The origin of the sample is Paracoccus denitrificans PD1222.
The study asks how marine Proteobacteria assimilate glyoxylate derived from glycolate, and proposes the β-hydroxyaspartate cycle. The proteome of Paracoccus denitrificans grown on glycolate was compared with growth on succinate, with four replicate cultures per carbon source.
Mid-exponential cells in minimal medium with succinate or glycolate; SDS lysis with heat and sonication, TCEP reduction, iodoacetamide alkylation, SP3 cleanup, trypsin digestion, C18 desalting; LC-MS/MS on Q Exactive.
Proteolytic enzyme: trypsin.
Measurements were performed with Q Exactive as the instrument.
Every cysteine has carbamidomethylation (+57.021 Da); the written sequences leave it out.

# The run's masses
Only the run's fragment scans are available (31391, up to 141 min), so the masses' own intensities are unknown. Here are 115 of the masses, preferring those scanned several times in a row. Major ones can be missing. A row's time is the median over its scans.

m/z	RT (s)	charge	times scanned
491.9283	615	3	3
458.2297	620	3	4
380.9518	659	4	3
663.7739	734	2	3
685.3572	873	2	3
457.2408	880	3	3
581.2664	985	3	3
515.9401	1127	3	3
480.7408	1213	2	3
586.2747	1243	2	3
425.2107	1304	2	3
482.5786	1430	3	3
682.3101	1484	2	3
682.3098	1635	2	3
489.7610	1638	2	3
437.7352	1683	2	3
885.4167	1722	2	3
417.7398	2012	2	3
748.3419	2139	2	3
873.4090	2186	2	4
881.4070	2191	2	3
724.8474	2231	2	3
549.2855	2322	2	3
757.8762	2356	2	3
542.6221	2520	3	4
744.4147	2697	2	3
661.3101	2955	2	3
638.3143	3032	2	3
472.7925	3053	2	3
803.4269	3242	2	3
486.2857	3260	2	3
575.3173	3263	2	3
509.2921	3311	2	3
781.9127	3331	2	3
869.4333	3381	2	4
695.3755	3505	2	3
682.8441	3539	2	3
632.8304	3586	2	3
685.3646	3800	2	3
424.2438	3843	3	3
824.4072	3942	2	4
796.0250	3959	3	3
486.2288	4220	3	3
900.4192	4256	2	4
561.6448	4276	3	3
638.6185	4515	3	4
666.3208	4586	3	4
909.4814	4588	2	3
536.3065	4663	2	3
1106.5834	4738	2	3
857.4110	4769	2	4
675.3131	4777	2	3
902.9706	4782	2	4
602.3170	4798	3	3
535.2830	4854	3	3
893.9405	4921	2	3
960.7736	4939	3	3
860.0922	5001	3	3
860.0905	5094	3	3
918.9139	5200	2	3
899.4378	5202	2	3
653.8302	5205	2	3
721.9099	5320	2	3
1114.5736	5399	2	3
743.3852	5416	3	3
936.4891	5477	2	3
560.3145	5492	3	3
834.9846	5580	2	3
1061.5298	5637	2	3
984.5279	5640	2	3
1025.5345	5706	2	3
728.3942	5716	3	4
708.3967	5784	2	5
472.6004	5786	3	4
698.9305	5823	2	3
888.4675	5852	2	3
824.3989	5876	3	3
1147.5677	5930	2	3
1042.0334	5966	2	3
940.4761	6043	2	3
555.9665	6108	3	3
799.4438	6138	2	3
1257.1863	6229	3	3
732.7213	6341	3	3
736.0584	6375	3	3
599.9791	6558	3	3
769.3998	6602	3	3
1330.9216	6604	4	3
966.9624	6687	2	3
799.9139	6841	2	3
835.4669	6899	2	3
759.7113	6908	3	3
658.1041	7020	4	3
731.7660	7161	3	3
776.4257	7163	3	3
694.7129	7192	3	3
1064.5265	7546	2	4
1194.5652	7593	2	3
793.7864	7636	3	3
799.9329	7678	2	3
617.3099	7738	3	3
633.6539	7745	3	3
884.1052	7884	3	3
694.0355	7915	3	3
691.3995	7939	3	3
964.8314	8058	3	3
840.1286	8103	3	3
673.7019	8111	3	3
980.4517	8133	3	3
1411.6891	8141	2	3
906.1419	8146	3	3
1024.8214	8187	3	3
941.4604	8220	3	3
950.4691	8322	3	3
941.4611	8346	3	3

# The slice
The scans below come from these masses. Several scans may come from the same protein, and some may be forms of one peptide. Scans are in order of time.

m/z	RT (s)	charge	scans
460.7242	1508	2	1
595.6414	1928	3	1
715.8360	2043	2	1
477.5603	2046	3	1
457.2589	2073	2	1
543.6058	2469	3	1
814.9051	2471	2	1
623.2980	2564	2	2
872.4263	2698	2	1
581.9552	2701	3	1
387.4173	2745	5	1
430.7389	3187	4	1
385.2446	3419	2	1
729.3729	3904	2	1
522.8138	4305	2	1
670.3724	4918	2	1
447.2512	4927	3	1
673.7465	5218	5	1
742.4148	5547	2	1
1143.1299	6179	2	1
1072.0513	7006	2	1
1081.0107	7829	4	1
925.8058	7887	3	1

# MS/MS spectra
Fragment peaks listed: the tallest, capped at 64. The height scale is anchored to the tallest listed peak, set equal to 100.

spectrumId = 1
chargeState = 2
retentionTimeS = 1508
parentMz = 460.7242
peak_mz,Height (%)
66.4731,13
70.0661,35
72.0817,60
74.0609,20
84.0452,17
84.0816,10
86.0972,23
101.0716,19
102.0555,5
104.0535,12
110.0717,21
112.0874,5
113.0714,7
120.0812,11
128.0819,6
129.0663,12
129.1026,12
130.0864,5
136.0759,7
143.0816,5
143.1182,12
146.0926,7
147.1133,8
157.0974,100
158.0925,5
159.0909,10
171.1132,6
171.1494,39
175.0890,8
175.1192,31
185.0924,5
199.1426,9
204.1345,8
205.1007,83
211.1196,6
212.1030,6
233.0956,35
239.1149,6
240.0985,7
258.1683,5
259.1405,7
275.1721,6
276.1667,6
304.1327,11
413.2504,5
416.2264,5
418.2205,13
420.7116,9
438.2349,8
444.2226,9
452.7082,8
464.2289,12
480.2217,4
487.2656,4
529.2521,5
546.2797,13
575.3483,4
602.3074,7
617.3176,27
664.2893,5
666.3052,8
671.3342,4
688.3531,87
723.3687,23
Best match: TMAAQGWR, 0.99
From: NAD-dependent epimerase/dehydratase (Pden_0492, A1AZB0)
Assignments:
a(1): 74.0609
imm. Q-NH3: 84.0452
imm. Q: 101.0716
imm. M: 104.0535
imm. R-NH3: 112.0874
y(1)-NH3: 158.0925
imm. W: 159.0909
y(1): 175.1192
a(2): 205.1007
b(2): 233.0956
b(3): 304.1327
y(3): 418.2205
y(4)-NH3: 529.2521
y(4): 546.2797
y(5): 617.3176
y(6): 688.3531

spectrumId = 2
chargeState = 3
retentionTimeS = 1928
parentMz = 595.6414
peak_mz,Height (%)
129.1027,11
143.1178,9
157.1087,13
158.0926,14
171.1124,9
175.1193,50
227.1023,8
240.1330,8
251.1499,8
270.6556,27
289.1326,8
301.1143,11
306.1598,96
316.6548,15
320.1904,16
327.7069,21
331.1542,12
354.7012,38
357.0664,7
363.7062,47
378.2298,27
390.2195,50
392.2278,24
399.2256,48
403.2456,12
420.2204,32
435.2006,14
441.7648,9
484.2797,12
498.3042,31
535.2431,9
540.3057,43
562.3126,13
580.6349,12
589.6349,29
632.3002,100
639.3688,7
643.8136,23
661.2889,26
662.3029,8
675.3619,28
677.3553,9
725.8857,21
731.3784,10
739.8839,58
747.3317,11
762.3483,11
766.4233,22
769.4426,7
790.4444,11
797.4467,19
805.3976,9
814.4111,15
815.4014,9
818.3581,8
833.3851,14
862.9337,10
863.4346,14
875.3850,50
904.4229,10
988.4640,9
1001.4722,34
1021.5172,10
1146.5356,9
Best match: RFVHVSAIGADPDSASR, 0.99
From: NAD-dependent epimerase/dehydratase (Pden_0492, A1AZB0)
Assignments:
int IG-CO: 143.1178
y(1)-H2O: 157.1087
y(1)-NH3: 158.0926
int IG: 171.1124
y(1): 175.1193
b(4)++: 270.6556
y(6)++: 316.6548
b(5)++: 320.1904
b(6)-H2O++: 354.7012
b(6)++: 363.7062
b(7)-H2O++: 390.2195
b(7)++: 399.2256
b(3): 403.2456
y(4): 420.2204
b(9)++: 484.2797
y(5): 535.2431
b(4): 540.3057
p-H2O+++: 589.6349
y(6): 632.3002
b(5): 639.3688
y(7): 747.3317
a(7): 769.4426
b(7): 797.4467
y(8): 818.3581
y(9): 875.3850
y(10): 988.4640
y(12): 1146.5356

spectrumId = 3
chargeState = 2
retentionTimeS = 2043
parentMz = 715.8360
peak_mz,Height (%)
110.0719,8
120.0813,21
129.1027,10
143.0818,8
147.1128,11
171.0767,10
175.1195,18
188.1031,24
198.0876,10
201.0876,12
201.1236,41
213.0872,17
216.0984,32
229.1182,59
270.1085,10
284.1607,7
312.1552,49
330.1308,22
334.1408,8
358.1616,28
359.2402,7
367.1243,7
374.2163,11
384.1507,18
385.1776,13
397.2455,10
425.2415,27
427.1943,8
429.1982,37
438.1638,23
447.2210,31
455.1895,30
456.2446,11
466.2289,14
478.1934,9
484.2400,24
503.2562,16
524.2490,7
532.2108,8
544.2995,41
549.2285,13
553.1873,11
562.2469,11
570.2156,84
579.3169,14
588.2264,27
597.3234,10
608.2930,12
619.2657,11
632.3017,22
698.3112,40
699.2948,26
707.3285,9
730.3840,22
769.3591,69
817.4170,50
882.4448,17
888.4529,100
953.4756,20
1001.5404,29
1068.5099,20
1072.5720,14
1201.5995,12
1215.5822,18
Best match: NTFDAIHEEAAGR, 0.99
From: NAD-dependent epimerase/dehydratase (Pden_0492, A1AZB0)
Assignments:
imm. H: 110.0719
imm. F: 120.0813
y(1): 175.1195
a(2): 188.1031
b(2)-H2O: 198.0876
b(2): 216.0984
int EEA: 330.1308
int FDA: 334.1408
y(4): 374.2163
b(4): 478.1934
y(5): 503.2562
b(5)-NH3: 532.2108
b(5): 549.2285
y(11)++: 608.2930
y(6): 632.3017
p-NH3++: 707.3285
y(7): 769.3591
y(8): 882.4448
y(9): 953.4756
y(10): 1068.5099
y(11): 1215.5822

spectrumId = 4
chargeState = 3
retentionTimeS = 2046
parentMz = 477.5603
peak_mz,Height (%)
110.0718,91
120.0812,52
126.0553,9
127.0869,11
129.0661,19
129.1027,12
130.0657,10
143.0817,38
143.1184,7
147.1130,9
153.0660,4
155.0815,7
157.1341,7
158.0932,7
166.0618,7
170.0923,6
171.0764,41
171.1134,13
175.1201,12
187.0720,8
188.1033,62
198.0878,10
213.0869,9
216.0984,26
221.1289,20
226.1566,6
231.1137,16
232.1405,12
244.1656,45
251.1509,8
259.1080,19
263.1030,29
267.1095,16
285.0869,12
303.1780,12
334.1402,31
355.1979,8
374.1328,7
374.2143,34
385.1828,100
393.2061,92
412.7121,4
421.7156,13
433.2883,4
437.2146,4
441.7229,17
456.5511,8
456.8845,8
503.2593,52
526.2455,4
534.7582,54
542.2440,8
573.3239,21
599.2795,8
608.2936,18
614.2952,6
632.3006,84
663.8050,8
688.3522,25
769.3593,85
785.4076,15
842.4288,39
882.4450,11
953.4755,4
The same neutral mass as scan 3, in a different charge state and at about the same time. Recurring here: that scan's y(1), y(4), y(5), y(6), y(7), y(8), y(9) and y(11)++.
Best match: NTFDAIHEEAAGR, 0.99
From: NAD-dependent epimerase/dehydratase (Pden_0492, A1AZB0)
Assignments:
imm. H: 110.0718
imm. F: 120.0812
int AG: 129.0661
int AA: 143.0817
y(1)-NH3: 158.0932
y(1): 175.1201
int DA: 187.0720
a(2): 188.1033
b(2)-H2O: 198.0878
b(2): 216.0984
y(2): 232.1405
int IH: 251.1509
int FD: 263.1030
int HE: 267.1095
y(3): 303.1780
int FDA: 334.1402
y(4): 374.2143
y(7)++: 385.1828
int DAIH: 437.2146
y(8)++: 441.7229
y(5): 503.2593
y(10)-NH3++: 526.2455
y(10)++: 534.7582
y(11)++: 608.2936
y(6)-H2O: 614.2952
y(6): 632.3006
y(7): 769.3593
y(8): 882.4450
y(9): 953.4755
Apparently also in the isolation window: LGPDSIEPK, 2+, precursor 478.26. Ions: y(1) 147.1130, b(2) 171.1134, y(2) 244.1656, y(5) 573.3239, y(6) 688.3522, y(7) 785.4076, y(8) 842.4288

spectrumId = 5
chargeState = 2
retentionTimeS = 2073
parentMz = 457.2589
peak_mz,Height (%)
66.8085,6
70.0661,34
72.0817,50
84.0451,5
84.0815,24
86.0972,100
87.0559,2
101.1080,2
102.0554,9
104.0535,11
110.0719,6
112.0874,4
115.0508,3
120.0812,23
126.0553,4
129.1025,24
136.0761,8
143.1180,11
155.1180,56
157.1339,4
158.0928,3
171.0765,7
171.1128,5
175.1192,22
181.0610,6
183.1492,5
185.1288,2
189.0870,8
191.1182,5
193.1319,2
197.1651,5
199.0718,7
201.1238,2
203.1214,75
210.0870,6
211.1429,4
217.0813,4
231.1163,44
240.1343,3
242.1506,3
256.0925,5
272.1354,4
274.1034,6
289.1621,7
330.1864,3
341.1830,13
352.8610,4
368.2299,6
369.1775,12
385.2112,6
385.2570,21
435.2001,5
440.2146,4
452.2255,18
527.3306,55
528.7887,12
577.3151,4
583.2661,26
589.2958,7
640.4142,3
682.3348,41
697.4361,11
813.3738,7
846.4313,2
Best match: ESGLAAPLR, 0.99
From: Pseudouridine-5'-phosphate glycosidase (psuG, A1B316)
Assignments:
imm. P: 70.0661
imm. E-H2O: 84.0451
imm. L/I: 86.0972
a(1): 102.0554
imm. R-NH3: 112.0874
y(1)-NH3: 158.0928
y(1): 175.1192
a(2): 189.0870
b(2)-H2O: 199.0718
b(2): 217.0813
int AAP: 240.1343
int GLA: 242.1506
b(3)-H2O: 256.0925
b(3): 274.1034
y(3)-NH3: 368.2299
b(4)-H2O: 369.1775
y(3): 385.2570
b(5)-H2O: 440.2146
y(5): 527.3306
y(6): 640.4142
y(7): 697.4361
Apparently also in the isolation window: VMVMYGGR, 2+, precursor 456.73. Ions: b(2) 231.1163, y(3) 289.1621, b(3) 330.1864, y(4) 452.2255, y(5) 583.2661, y(6) 682.3348, y(7) 813.3738

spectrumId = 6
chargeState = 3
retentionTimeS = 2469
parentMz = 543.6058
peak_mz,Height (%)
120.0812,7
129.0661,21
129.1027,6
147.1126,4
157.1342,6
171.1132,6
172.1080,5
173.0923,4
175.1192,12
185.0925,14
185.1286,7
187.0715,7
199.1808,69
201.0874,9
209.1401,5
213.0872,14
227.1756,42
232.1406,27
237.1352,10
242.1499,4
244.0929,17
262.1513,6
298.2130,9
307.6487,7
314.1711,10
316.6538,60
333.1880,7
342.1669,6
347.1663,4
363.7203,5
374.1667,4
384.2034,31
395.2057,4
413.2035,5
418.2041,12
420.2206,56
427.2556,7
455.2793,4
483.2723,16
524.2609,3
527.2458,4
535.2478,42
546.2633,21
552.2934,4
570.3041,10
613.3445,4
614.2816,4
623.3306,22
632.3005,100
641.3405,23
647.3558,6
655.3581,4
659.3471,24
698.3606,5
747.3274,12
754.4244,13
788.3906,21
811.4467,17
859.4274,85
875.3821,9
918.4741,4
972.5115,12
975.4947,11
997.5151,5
Relative to scan 2, the neutral mass is about 156.11 Da lighter. Shared peaks include that scan's y(1), y(4), y(5), y(6), y(6)++, y(7) and y(9). Moved by the same mass: scan 2's b(4) to 384.2034 (b(3) here), b(5) to 483.2723 (b(4) here), b(7) to 641.3405 (b(6) here).
Best match: FVHVSAIGADPDSASR, 0.99
From: NAD-dependent epimerase/dehydratase (Pden_0492, A1AZB0)
Assignments:
imm. F: 120.0812
int GA: 129.0661
int AI-CO: 157.1342
int IG: 171.1132
y(1): 175.1192
int DP-CO: 185.0925
int AI: 185.1286
int AD: 187.0715
int VH-CO: 209.1401
int DP: 213.0872
int VH: 237.1352
int AIG: 242.1499
int GAD: 244.0929
y(2): 262.1513
y(6)-H2O++: 307.6487
y(6)++: 316.6538
y(3): 333.1880
y(7)++: 374.1667
b(3): 384.2034
int HVSA: 395.2057
y(4): 420.2206
a(4): 455.2793
b(4): 483.2723
y(5): 535.2478
b(5)-H2O: 552.2934
b(5): 570.3041
a(6): 613.3445
b(6)-H2O: 623.3306
y(6): 632.3005
b(6): 641.3405
y(7): 747.3274
b(7): 754.4244
b(8): 811.4467
y(9): 875.3821
b(10): 997.5151
Apparently also in the isolation window: ILAELQADGR, 2+, precursor 543.30. Ions: b(2) 227.1756, y(2) 232.1406, b(3) 298.2130, y(3) 347.1663, y(4) 418.2041, b(4) 427.2556, y(5) 546.2633, y(6) 659.3471, y(7) 788.3906, y(8) 859.4274, y(9) 972.5115

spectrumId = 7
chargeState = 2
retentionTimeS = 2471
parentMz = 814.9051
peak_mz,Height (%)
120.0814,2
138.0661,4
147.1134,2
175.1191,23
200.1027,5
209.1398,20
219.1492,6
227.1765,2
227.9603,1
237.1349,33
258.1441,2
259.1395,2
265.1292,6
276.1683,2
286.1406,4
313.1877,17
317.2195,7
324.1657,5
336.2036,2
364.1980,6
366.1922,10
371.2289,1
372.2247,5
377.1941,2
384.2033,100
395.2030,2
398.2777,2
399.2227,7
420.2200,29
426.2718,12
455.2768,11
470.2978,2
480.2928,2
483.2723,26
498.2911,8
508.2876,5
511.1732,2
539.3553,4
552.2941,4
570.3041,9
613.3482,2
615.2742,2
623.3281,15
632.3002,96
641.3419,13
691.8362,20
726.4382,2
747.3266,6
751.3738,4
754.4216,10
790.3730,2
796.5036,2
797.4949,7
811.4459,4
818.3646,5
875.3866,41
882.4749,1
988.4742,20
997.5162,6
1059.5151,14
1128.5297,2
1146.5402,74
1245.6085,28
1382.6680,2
The same neutral mass as scan 6, at another charge and at about the same time. Shared peaks include that scan's b(7), b(8), b(10), y(1), y(4), y(6), y(7) and y(9).
Best match: FVHVSAIGADPDSASR, 0.99
From: NAD-dependent epimerase/dehydratase (Pden_0492, A1AZB0)
Assignments:
imm. F: 120.0814
y(1): 175.1191
int VH-CO: 209.1398
a(2): 219.1492
int VH: 237.1349
int VSA: 258.1441
int AIGA: 313.1877
int HVS: 324.1657
int VHV: 336.2036
b(3)-H2O: 366.1922
int VSAI: 371.2289
b(3): 384.2033
int HVSA: 395.2030
y(4): 420.2200
a(4): 455.2768
b(4): 483.2723
b(5)-H2O: 552.2941
b(5): 570.3041
a(6): 613.3482
y(6)-NH3: 615.2742
b(6)-H2O: 623.3281
y(6): 632.3002
b(6): 641.3419
y(14)++: 691.8362
y(7): 747.3266
b(7): 754.4216
b(8): 811.4459
y(8): 818.3646
y(9): 875.3866
y(10): 988.4742
b(10): 997.5162
y(11): 1059.5151
y(12)-H2O: 1128.5297
y(12): 1146.5402
y(13): 1245.6085
y(14): 1382.6680

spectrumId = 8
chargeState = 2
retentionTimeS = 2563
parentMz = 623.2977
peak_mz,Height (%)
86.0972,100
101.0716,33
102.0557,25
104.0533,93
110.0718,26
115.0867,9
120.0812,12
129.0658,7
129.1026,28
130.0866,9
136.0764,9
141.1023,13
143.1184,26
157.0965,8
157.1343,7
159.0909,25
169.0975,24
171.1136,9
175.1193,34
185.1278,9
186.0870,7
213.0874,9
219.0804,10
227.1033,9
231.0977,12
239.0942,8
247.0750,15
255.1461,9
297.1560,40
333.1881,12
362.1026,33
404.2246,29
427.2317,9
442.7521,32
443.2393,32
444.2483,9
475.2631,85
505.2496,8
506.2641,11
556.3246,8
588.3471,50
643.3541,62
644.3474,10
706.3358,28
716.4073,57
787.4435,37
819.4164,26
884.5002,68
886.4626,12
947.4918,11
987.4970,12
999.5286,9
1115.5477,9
Best match: MDDPAQIAASAR, 0.99
From: Pseudouridine-5'-phosphate glycosidase (psuG, A1B316)
Assignments:
imm. L/I: 86.0972
imm. Q: 101.0716
imm. M: 104.0533
int PA-CO: 141.1023
int IA-CO: 157.1343
int PA: 169.0975
y(1): 175.1193
int IA: 185.1278
int DP: 213.0874
a(2): 219.0804
b(2): 247.0750
int PAQ: 297.1560
y(3): 333.1881
b(3): 362.1026
y(4): 404.2246
y(9)++: 442.7521
y(5): 475.2631
y(6): 588.3471
y(7): 716.4073
y(8): 787.4435
y(9): 884.5002
y(10): 999.5286

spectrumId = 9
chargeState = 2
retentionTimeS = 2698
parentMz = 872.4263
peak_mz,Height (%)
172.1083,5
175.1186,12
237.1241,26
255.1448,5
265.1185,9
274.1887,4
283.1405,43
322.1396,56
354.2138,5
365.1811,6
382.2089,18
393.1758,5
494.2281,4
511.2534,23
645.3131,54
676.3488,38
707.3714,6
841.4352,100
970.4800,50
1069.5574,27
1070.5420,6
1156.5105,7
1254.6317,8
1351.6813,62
Best match: TYGAPGQVEPVPCNVR, 0.99
From: NAD-dependent epimerase/dehydratase (Pden_0492, A1AZB0)
Assignments:
y(1): 175.1186
a(2): 237.1241
b(2): 265.1185
y(2): 274.1887
int PGQ: 283.1405
b(3): 322.1396
a(4): 365.1811
int PGQV: 382.2089
b(4): 393.1758
int PGQVE: 511.2534
y(5): 645.3131
y(12)++: 676.3488
y(7): 841.4352
y(8): 970.4800
y(9): 1069.5574
y(11): 1254.6317
y(12): 1351.6813

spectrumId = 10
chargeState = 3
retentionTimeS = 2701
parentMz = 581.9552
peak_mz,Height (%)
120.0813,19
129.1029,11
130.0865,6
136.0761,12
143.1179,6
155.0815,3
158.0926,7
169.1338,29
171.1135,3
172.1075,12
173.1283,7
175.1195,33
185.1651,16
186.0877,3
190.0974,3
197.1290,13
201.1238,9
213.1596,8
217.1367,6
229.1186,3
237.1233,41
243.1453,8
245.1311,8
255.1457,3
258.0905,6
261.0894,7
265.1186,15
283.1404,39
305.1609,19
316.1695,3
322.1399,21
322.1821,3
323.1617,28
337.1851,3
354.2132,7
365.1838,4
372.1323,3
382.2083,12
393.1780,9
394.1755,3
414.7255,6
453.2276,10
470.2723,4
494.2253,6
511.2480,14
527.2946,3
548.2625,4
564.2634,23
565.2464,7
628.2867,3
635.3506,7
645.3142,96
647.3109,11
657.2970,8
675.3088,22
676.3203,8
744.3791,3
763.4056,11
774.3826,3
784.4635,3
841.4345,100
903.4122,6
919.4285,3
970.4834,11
Same neutral mass as scan 9, in a different charge state and at about the same time. Recurring here: scan 9's b(2), b(3), b(4), y(1), y(5), y(7) and y(8).
Best match: TYGAPGQVEPVPCNVR, 0.99
From: NAD-dependent epimerase/dehydratase (Pden_0492, A1AZB0)
Assignments:
imm. Y: 136.0761
int PG: 155.0815
y(1)-NH3: 158.0926
int PV-CO: 169.1338
y(1): 175.1195
int GQ: 186.0877
int PV: 197.1290
int VE-CO: 201.1238
int VE: 229.1186
a(2): 237.1233
int PC: 258.0905
b(2): 265.1186
int PGQ: 283.1404
b(3): 322.1399
y(5)++: 323.1617
a(4): 365.1838
int PCN: 372.1323
int PGQV: 382.2083
b(4): 393.1780
int PGQVE: 511.2480
y(4): 548.2625
y(5)-NH3: 628.2867
y(5): 645.3142
a(7): 647.3109
b(7)-H2O: 657.2970
b(7): 675.3088
y(6): 744.3791
b(8): 774.3826
y(7): 841.4345
b(9): 903.4122
y(8): 970.4834

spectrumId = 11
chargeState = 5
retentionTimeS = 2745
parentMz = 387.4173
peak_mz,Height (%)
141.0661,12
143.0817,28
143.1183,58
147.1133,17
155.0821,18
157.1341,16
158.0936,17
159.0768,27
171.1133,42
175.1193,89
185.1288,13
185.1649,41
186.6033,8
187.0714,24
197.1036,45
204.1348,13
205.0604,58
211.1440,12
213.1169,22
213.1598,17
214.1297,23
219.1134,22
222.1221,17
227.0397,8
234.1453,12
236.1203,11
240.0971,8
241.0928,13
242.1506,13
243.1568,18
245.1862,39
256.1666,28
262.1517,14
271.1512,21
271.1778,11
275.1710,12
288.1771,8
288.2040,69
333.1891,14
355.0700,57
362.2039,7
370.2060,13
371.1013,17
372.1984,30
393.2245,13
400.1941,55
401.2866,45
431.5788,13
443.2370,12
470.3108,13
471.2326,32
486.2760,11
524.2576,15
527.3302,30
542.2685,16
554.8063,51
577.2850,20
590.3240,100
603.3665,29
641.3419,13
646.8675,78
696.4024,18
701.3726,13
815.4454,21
Best match: GRGEAAVLAHRPDAMILR, 0.99
From: NAD-dependent epimerase/dehydratase (Pden_0492, A1AZB0)
Assignments:
int AA: 143.0817
int AV-CO: 143.1183
int LA-CO: 157.1341
y(1)-NH3: 158.0936
int GE-CO: 159.0768
int AV: 171.1133
y(1): 175.1193
int LA: 185.1288
int VL-CO: 185.1649
int GE: 187.0714
b(2)-NH3: 197.1036
int VL: 213.1598
b(2): 214.1297
b(5)++: 236.1203
int AAV: 242.1506
a(3): 243.1568
b(3): 271.1512
y(2)-NH3: 271.1778
y(2): 288.2040
y(9)+++: 370.2060
a(4): 372.1984
b(4): 400.1941
y(3): 401.2866
y(11)+++: 431.5788
a(5): 443.2370
b(5): 471.2326
y(8)++: 486.2760
b(6)-H2O: 524.2576
b(6): 542.2685
y(9)++: 554.8063
y(10)++: 590.3240
y(5): 603.3665
b(7): 641.3419
y(11)++: 646.8675
y(12)++: 696.4024
b(14)++: 701.3726
y(7): 815.4454

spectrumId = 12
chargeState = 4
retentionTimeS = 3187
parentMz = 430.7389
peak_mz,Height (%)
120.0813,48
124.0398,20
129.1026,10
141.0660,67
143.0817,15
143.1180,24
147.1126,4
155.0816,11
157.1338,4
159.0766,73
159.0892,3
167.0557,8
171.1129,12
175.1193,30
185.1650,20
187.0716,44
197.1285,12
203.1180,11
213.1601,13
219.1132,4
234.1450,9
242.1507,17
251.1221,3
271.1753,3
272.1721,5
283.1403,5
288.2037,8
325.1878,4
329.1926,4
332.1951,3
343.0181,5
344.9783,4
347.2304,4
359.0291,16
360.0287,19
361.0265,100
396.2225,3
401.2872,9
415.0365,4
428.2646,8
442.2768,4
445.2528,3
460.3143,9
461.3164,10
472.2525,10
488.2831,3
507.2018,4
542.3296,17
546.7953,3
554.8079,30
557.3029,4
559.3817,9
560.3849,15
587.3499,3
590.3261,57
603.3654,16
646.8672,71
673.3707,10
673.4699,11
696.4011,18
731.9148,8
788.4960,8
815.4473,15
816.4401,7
Against scan 11, this peptide measures about 213.12 Da lighter. Recurring here: that scan's y(2), y(3), y(5), y(7), y(9)++, y(10)++, y(11)++ and y(12)++. Moved by the same mass: that scan's b(4) to 187.0716 (b(2) here).
Best match: GEAAVLAHRPDAMILR, 0.99
From: NAD-dependent epimerase/dehydratase (Pden_0492, A1AZB0)
Assignments:
a(2): 159.0766
y(1): 175.1193
b(2): 187.0716
int AAV: 242.1507
y(2)-NH3: 271.1753
y(2): 288.2037
y(3): 401.2872
y(13)+++: 488.2831
y(9)++: 554.8079
y(10)++: 590.3261
y(5): 603.3654
y(11)++: 646.8672
y(12)++: 696.4011
y(13)++: 731.9148
y(7): 815.4473

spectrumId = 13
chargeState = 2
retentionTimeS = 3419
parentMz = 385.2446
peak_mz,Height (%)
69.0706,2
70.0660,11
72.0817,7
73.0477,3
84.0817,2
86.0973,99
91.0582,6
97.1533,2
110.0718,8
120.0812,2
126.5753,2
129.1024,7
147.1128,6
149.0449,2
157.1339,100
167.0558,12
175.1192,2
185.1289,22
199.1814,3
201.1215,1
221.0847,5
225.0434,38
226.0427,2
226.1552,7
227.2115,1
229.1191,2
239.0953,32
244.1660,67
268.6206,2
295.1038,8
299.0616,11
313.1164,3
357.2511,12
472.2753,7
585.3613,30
Best match: AILDLPK, 0.98
From: Pseudouridine-5'-phosphate glycosidase (psuG, A1B316)
Assignments:
imm. P: 70.0660
imm. K-NH3: 84.0817
imm. L/I: 86.0973
y(1)-H2O: 129.1024
y(1): 147.1128
a(2): 157.1339
b(2): 185.1289
int LD-CO: 201.1215
y(2)-H2O: 226.1552
int LD: 229.1191
y(2): 244.1660
y(3): 357.2511
y(4): 472.2753
y(5): 585.3613

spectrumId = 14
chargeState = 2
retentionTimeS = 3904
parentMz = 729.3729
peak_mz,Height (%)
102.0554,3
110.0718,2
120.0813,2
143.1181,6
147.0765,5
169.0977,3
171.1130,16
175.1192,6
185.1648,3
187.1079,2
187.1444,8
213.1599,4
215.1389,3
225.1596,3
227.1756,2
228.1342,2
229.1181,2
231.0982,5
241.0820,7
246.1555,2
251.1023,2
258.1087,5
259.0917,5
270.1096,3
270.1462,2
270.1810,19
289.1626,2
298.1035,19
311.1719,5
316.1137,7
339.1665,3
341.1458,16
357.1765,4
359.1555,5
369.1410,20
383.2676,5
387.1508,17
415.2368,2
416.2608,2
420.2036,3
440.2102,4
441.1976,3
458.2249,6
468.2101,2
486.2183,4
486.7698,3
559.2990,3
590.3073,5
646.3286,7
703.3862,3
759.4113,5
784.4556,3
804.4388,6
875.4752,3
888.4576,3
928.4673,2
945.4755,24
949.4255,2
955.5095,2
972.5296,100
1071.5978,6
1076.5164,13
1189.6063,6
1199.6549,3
Best match: EEGAVPATIAVMGGR, 0.99
From: Pseudouridine-5'-phosphate glycosidase (psuG, A1B316)
Assignments:
a(1): 102.0554
int PA: 169.0977
y(1): 175.1192
int TI-CO: 187.1444
int TI: 215.1389
int GAV: 228.1342
a(2): 231.0982
b(2)-H2O: 241.0820
int EGA: 258.1087
b(2): 259.0917
int PAT: 270.1462
y(3): 289.1626
b(3)-H2O: 298.1035
b(3): 316.1137
int EGAV: 357.1765
a(4): 359.1555
b(4)-H2O: 369.1410
b(4): 387.1508
int IAVM: 415.2368
y(4): 420.2036
a(5): 458.2249
b(5)-H2O: 468.2101
b(5): 486.2183
y(10)++: 486.7698
y(6): 590.3073
y(7): 703.3862
y(8): 804.4388
y(9): 875.4752
y(10)-NH3: 955.5095
y(10): 972.5296
y(11): 1071.5978
y(13): 1199.6549
Apparently also in the isolation window: AVVLMGELSNQAAR, 2+, precursor 729.89. Ions: b(2) 171.1130, y(2) 246.1555, b(3) 270.1810, b(4) 383.2676, y(6) 646.3286, y(7) 759.4113, y(8) 888.4576, y(9) 945.4755, y(10) 1076.5164, y(11) 1189.6063

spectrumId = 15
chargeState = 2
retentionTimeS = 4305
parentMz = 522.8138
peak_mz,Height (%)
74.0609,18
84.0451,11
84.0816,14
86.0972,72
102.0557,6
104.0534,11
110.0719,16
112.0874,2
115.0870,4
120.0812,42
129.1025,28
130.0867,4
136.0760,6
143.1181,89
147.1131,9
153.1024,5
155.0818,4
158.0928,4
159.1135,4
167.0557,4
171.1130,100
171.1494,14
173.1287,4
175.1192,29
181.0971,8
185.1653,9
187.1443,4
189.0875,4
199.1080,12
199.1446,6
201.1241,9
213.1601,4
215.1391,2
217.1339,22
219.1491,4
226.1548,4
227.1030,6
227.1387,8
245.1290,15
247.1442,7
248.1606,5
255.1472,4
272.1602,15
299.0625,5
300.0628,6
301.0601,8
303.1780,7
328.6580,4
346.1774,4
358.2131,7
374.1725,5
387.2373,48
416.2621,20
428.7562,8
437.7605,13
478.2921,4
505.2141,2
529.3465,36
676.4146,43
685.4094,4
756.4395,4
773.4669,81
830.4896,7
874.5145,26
Best match: AVTPFLLQR, 0.99
From: Pseudouridine-5'-phosphate glycosidase (psuG, A1B316)
Assignments:
imm. T: 74.0609
imm. Q-NH3: 84.0451
imm. L/I: 86.0972
imm. R-NH3: 112.0874
imm. F: 120.0812
a(2): 143.1181
b(2)-H2O: 153.1024
y(1)-NH3: 158.0928
b(2): 171.1130
int VT-CO: 173.1287
y(1): 175.1192
int TP-H2O: 181.0971
int TP: 199.1080
int VT: 201.1241
int PF-CO: 217.1339
int PF: 245.1290
b(3): 272.1602
y(2): 303.1780
int TPF: 346.1774
int PFL: 358.2131
y(6)++: 387.2373
y(3): 416.2621
y(7)-H2O++: 428.7562
y(7)++: 437.7605
y(8)-H2O++: 478.2921
y(4): 529.3465
y(5): 676.4146
y(6)-NH3: 756.4395
y(6): 773.4669
y(7): 874.5145

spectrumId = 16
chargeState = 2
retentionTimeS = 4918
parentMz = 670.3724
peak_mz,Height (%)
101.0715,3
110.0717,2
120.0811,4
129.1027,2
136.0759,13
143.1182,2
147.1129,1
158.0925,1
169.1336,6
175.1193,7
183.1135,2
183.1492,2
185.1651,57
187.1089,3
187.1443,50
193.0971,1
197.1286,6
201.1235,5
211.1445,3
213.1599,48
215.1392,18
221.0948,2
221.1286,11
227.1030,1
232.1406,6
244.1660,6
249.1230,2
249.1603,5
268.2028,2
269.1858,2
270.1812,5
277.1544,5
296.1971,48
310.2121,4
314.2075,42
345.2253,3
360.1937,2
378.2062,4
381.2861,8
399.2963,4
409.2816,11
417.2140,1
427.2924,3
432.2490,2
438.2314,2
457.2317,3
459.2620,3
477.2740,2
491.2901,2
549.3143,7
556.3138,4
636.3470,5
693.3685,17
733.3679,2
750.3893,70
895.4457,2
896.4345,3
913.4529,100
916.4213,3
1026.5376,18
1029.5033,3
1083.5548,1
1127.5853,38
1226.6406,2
Best match: LVTIYGGSGFLGR, 0.98
From: NAD-dependent epimerase/dehydratase (Pden_0492, A1AZB0)
Assignments:
imm. F: 120.0811
imm. Y: 136.0759
y(1)-NH3: 158.0925
y(1): 175.1193
int VT-H2O: 183.1135
a(2): 185.1651
int TI-CO: 187.1443
int TI-H2O: 197.1286
int VT: 201.1235
b(2): 213.1599
int TI: 215.1392
y(2): 232.1406
int IY-CO: 249.1603
int IY: 277.1544
b(3)-H2O: 296.1971
b(3): 314.2075
y(3): 345.2253
a(4): 399.2963
b(4)-H2O: 409.2816
b(4): 427.2924
y(9)++: 457.2317
int VTIY: 477.2740
y(5): 549.3143
y(6): 636.3470
y(7): 693.3685
y(8)-NH3: 733.3679
y(8): 750.3893
y(9)-H2O: 895.4457
y(9)-NH3: 896.4345
y(9): 913.4529
y(10): 1026.5376
y(11): 1127.5853

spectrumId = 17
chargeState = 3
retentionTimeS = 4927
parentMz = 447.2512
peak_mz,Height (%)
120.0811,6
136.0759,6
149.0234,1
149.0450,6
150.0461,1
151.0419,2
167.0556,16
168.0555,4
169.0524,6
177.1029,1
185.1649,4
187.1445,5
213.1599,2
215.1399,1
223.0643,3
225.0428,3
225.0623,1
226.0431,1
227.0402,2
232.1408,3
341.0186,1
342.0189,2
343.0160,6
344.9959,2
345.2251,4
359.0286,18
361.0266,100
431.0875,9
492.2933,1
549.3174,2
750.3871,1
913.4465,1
Same neutral mass as scan 16, in a different charge state and at about the same time. Shared peaks include scan 16's b(2), y(2), y(3), y(5), y(8) and y(9).
Best match: LVTIYGGSGFLGR, 0.90
From: NAD-dependent epimerase/dehydratase (Pden_0492, A1AZB0)
Assignments:
imm. F: 120.0811
imm. Y: 136.0759
a(2): 185.1649
b(2): 213.1599
y(2): 232.1408
y(3): 345.2251
y(4): 492.2933
y(5): 549.3174
y(8): 750.3871
y(9): 913.4465

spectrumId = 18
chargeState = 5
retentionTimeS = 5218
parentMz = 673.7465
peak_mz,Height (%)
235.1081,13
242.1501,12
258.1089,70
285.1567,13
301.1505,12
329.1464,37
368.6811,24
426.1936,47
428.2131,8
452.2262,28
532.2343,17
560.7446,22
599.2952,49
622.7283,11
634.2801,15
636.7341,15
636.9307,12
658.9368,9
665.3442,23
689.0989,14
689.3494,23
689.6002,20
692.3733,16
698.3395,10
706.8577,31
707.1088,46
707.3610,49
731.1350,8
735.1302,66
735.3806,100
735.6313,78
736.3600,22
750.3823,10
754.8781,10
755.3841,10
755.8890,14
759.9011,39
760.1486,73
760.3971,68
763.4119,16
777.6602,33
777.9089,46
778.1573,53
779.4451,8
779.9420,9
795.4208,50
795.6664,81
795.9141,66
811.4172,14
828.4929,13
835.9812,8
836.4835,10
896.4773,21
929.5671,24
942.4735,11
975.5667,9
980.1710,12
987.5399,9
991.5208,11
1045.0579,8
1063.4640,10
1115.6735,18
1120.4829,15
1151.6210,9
Best match: GEAAVLAHRPDAMILRPSVIFGPDDHFYNR, 0.90
From: NAD-dependent epimerase/dehydratase (Pden_0492, A1AZB0)
Assignments:
int AAV: 242.1501
b(3): 258.1089
a(4): 301.1505
b(4): 329.1464
y(5)++: 368.6811
y(6)++: 426.1936
b(5): 428.2131
y(3): 452.2262
y(8)++: 532.2343
y(9)++: 560.7446
y(4): 599.2952
y(10)++: 634.2801
y(5): 736.3600
y(8): 1063.4640
y(9): 1120.4829
b(22)++: 1151.6210

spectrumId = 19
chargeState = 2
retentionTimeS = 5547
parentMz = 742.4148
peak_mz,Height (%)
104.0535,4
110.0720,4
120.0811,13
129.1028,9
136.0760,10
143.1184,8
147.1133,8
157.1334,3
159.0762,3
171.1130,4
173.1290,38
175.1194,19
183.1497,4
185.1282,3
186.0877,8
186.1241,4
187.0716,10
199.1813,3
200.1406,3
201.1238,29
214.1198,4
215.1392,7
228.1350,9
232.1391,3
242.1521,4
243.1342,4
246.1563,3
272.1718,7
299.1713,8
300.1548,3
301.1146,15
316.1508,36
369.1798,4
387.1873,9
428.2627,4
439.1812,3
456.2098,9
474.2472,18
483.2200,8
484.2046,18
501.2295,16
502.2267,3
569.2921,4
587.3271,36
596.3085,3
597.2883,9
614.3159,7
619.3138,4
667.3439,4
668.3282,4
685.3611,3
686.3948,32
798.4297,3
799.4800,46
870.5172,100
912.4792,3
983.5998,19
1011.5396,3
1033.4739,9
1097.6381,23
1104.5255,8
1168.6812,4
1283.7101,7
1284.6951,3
Best match: SLDANIALVLNNAR, 0.99
From: Pseudouridine-5'-phosphate glycosidase (psuG, A1B316)
Assignments:
int IA-CO: 157.1334
int DA-CO: 159.0762
a(2): 173.1290
y(1): 175.1194
int IA: 185.1282
int AN: 186.0877
int DA: 187.0716
int NI-CO: 200.1406
b(2): 201.1238
int NI: 228.1350
y(2): 246.1563
int ANI: 299.1713
int LDA: 300.1548
int DAN: 301.1146
b(3): 316.1508
b(4)-H2O: 369.1798
b(4): 387.1873
y(4): 474.2472
b(5)-H2O: 483.2200
b(5)-NH3: 484.2046
b(5): 501.2295
y(5): 587.3271
b(6)-H2O: 596.3085
b(6)-NH3: 597.2883
b(6): 614.3159
b(7)-H2O: 667.3439
b(7)-NH3: 668.3282
y(6): 686.3948
b(8): 798.4297
y(7): 799.4800
y(8): 870.5172
y(9): 983.5998
y(10): 1097.6381
y(11): 1168.6812
y(12): 1283.7101

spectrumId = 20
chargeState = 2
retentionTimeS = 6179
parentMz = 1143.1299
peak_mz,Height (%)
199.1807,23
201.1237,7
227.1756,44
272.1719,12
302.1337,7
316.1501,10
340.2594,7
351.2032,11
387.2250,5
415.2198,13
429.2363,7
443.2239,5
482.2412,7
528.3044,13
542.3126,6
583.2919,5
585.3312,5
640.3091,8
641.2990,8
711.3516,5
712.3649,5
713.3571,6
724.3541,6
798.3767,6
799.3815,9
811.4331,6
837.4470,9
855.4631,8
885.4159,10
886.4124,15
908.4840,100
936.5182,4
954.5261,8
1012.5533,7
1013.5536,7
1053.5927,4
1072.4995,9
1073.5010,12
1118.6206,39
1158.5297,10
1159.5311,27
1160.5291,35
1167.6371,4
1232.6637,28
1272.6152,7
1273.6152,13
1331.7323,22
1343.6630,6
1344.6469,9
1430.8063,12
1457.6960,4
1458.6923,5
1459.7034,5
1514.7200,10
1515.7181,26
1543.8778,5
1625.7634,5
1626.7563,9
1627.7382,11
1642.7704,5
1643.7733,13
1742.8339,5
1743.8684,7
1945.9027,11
Best match: ELGLSGGQLVVNPIPPEAEIPR, 0.90
From: Pseudouridine-5'-phosphate glycosidase (psuG, A1B316)
Assignments:
y(2): 272.1719
y(5): 585.3312
y(7): 811.4331
b(9)-H2O: 837.4470
b(9): 855.4631
y(8): 908.4840
b(10)-H2O: 936.5182
b(10): 954.5261
y(20)-NH3++: 1013.5536
b(11): 1053.5927
y(10): 1118.6206
b(12): 1167.6371
y(11): 1232.6637
y(12): 1331.7323
y(13): 1430.8063
y(14): 1543.8778
Apparently also in the isolation window: ILISDVQGNAISWSSAGTMGFK, 2+, precursor 1141.58. Ions: b(2) 227.1756, b(3) 340.2594, y(3) 351.2032, y(4) 482.2412, y(5) 583.2919, y(6) 640.3091, y(7) 711.3516, y(8) 798.3767, y(9) 885.4159, y(11) 1158.5297

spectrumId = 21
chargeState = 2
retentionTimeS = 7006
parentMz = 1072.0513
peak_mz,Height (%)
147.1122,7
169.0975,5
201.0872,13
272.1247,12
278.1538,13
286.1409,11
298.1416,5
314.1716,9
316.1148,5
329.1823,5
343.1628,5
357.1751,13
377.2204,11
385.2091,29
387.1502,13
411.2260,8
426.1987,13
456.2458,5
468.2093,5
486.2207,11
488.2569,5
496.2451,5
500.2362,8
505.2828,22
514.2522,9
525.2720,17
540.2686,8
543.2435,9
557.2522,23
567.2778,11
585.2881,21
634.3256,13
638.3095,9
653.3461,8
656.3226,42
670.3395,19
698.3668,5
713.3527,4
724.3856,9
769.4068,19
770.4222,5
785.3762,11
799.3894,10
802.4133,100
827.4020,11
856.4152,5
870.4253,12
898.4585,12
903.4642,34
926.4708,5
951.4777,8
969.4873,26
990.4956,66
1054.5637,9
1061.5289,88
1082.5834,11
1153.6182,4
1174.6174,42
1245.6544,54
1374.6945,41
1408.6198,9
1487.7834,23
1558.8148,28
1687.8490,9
Best match: VGLDAEALEALASTPAEQVMK, 0.99
From: Pseudouridine-5'-phosphate glycosidase (psuG, A1B316)
Assignments:
y(1): 147.1122
int PA: 169.0975
int AE: 201.0872
int AEA: 272.1247
y(2): 278.1538
int GLD: 286.1409
int PAE: 298.1416
int EAL: 314.1716
int DAE: 316.1148
int EQV: 357.1751
y(3): 377.2204
b(4): 385.2091
int DAEA: 387.1502
int PAEQ: 426.1987
b(5): 456.2458
y(4)-NH3: 488.2569
y(4): 505.2828
b(6)-H2O: 567.2778
b(6): 585.2881
y(5): 634.3256
b(7)-H2O: 638.3095
b(7): 656.3226
b(8): 769.4068
y(7)-NH3: 785.3762
y(7): 802.4133
b(9): 898.4585
y(8): 903.4642
b(10)-H2O: 951.4777
b(10): 969.4873
y(9): 990.4956
y(10): 1061.5289
b(11): 1082.5834
b(12): 1153.6182
y(11): 1174.6174
y(12): 1245.6544
y(13): 1374.6945
y(14): 1487.7834
y(15): 1558.8148
y(16): 1687.8490

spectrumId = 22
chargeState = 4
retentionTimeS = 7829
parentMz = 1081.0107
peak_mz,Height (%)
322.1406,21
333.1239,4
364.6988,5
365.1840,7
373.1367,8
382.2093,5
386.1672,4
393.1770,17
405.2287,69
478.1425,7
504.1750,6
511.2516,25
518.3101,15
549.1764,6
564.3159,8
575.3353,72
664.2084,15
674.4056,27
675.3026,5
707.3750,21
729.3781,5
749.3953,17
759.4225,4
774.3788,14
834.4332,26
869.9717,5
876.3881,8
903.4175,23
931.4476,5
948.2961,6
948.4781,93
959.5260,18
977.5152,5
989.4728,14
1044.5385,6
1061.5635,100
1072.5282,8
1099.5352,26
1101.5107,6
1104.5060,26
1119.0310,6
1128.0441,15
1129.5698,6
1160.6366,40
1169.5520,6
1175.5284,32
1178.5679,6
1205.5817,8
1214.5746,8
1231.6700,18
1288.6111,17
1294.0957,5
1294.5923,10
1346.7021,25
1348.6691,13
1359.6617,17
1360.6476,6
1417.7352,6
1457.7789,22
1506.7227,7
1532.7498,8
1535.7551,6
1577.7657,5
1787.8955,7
Against scan 10, this peptide measures about 2577.17 Da heavier. Recurring here: scan 10's b(3), b(4), b(7), b(8) and b(9).
Best match: TYGAPGQVEPVPCNVRDDLSVTACMADADAVINCVGIMVR, 0.99
From: NAD-dependent epimerase/dehydratase (Pden_0492, A1AZB0)
Assignments:
b(3): 322.1406
int TAC: 333.1239
a(4): 365.1840
int ADAD: 373.1367
int PGQV: 382.2093
b(4): 393.1770
y(3): 405.2287
int CMAD: 478.1425
int PGQVE: 511.2516
y(4): 518.3101
y(5): 575.3353
y(6): 674.4056
b(7): 675.3026
b(8): 774.3788
y(7): 834.4332
b(9): 903.4175
y(8)-NH3: 931.4476
y(8): 948.4781
y(9)-NH3: 1044.5385
y(9): 1061.5635
b(11): 1099.5352
b(21)-H2O++: 1119.0310
b(21)++: 1128.0441
y(10): 1160.6366
b(22)-H2O++: 1169.5520
b(22)++: 1178.5679
b(23)-NH3++: 1205.5817
y(11): 1231.6700
b(24)++: 1294.0957
b(24)++ M+1: 1294.5923
y(12): 1346.7021
y(13): 1417.7352
y(14): 1532.7498

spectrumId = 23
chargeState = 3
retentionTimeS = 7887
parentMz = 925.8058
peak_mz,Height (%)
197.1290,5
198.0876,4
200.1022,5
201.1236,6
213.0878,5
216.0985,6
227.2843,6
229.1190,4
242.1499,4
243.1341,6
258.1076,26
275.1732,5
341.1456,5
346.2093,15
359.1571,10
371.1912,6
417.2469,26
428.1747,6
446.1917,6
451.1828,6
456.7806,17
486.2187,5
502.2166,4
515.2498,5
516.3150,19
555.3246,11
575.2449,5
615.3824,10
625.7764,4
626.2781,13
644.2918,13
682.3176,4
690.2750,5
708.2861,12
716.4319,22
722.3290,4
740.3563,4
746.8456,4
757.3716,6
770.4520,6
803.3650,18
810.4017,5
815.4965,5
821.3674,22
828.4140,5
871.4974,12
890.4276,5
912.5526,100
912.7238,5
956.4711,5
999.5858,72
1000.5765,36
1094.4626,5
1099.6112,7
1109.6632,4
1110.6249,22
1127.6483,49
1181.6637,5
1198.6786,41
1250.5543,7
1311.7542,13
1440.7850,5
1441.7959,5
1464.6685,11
Best match: GAETSFDISADLQELAQSPVTVVAAGAK, 0.99
From: Pseudouridine-5'-phosphate glycosidase (psuG, A1B316)
Assignments:
int PV: 197.1290
int QS-H2O: 198.0876
int AQ: 200.1022
y(2)-NH3: 201.1236
int QS: 216.0985
int DI: 229.1190
int LQ: 242.1499
int EL: 243.1341
b(3): 258.1076
y(3): 275.1732
b(4)-H2O: 341.1456
y(4): 346.2093
b(4): 359.1571
int LQE: 371.1912
y(5): 417.2469
b(5)-H2O: 428.1747
b(5): 446.1917
int TSFD: 451.1828
y(10)++: 456.7806
int DLQE: 486.2187
y(6): 516.3150
y(12)-H2O++: 555.3246
b(6)-H2O: 575.2449
y(7): 615.3824
b(7)-H2O: 690.2750
b(7): 708.2861
y(8): 716.4319
b(8)-H2O: 803.3650
y(9): 815.4965
b(8): 821.3674
y(10): 912.5526
y(11): 999.5858
b(11): 1094.4626
y(12)-NH3: 1110.6249
y(12): 1127.6483
y(13)-NH3: 1181.6637
y(13): 1198.6786
y(14): 1311.7542
b(14): 1464.6685

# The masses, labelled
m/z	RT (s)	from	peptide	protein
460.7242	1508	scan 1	TMAAQGWR	NAD-dependent epimerase/dehydratase (A1AZB0)
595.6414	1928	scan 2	RFVHVSAIGADPDSASR	NAD-dependent epimerase/dehydratase (A1AZB0)
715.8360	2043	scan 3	NTFDAIHEEAAGR	NAD-dependent epimerase/dehydratase (A1AZB0)
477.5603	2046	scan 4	NTFDAIHEEAAGR	NAD-dependent epimerase/dehydratase (A1AZB0)
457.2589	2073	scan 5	ESGLAAPLR	psuG
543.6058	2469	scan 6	FVHVSAIGADPDSASR	NAD-dependent epimerase/dehydratase (A1AZB0)
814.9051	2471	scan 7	FVHVSAIGADPDSASR	NAD-dependent epimerase/dehydratase (A1AZB0)
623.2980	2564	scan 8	MDDPAQIAASAR	psuG
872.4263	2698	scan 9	TYGAPGQVEPVPCNVR	NAD-dependent epimerase/dehydratase (A1AZB0)
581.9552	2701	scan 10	TYGAPGQVEPVPCNVR	NAD-dependent epimerase/dehydratase (A1AZB0)
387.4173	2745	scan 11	GRGEAAVLAHRPDAMILR	NAD-dependent epimerase/dehydratase (A1AZB0)
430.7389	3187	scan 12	GEAAVLAHRPDAMILR	NAD-dependent epimerase/dehydratase (A1AZB0)
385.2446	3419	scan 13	AILDLPK	psuG
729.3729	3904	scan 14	EEGAVPATIAVMGGR	psuG
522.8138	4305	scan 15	AVTPFLLQR	psuG
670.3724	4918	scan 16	LVTIYGGSGFLGR	NAD-dependent epimerase/dehydratase (A1AZB0)
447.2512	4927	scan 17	LVTIYGGSGFLGR	NAD-dependent epimerase/dehydratase (A1AZB0)
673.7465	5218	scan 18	GEAAVLAHRPDAMILRPSVIFGPDDHFYNR	NAD-dependent epimerase/dehydratase (A1AZB0)
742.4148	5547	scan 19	SLDANIALVLNNAR	psuG
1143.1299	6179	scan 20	ELGLSGGQLVVNPIPPEAEIPR	psuG
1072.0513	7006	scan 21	VGLDAEALEALASTPAEQVMK	psuG
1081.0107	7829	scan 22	TYGAPGQVEPVPCNVRDDLSVTACMADADAVINCVGIMVR	NAD-dependent epimerase/dehydratase (A1AZB0)
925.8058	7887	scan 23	GAETSFDISADLQELAQSPVTVVAAGAK	psuG

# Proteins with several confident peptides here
- Scans 1, 2, 3, 4, 6, 7, 9, 10, 11, 12, 16, 17, 18 and 22: 10 peptides of NAD-dependent epimerase/dehydratase (Pden_0492, A1AZB0). These scans cover residues 6-18, 23-30, 46-85, 89-101, 113-129 and 135-166 of its 330 residues.
- Scans 5, 8, 13, 14, 15, 19, 20, 21 and 23: 9 peptides of Pseudouridine-5'-phosphate glycosidase (psuG, A1B316). These scans cover residues 51-65, 68-88, 134-168, 195-215, 219-240, 263-271 and 280-293 of its 304 residues.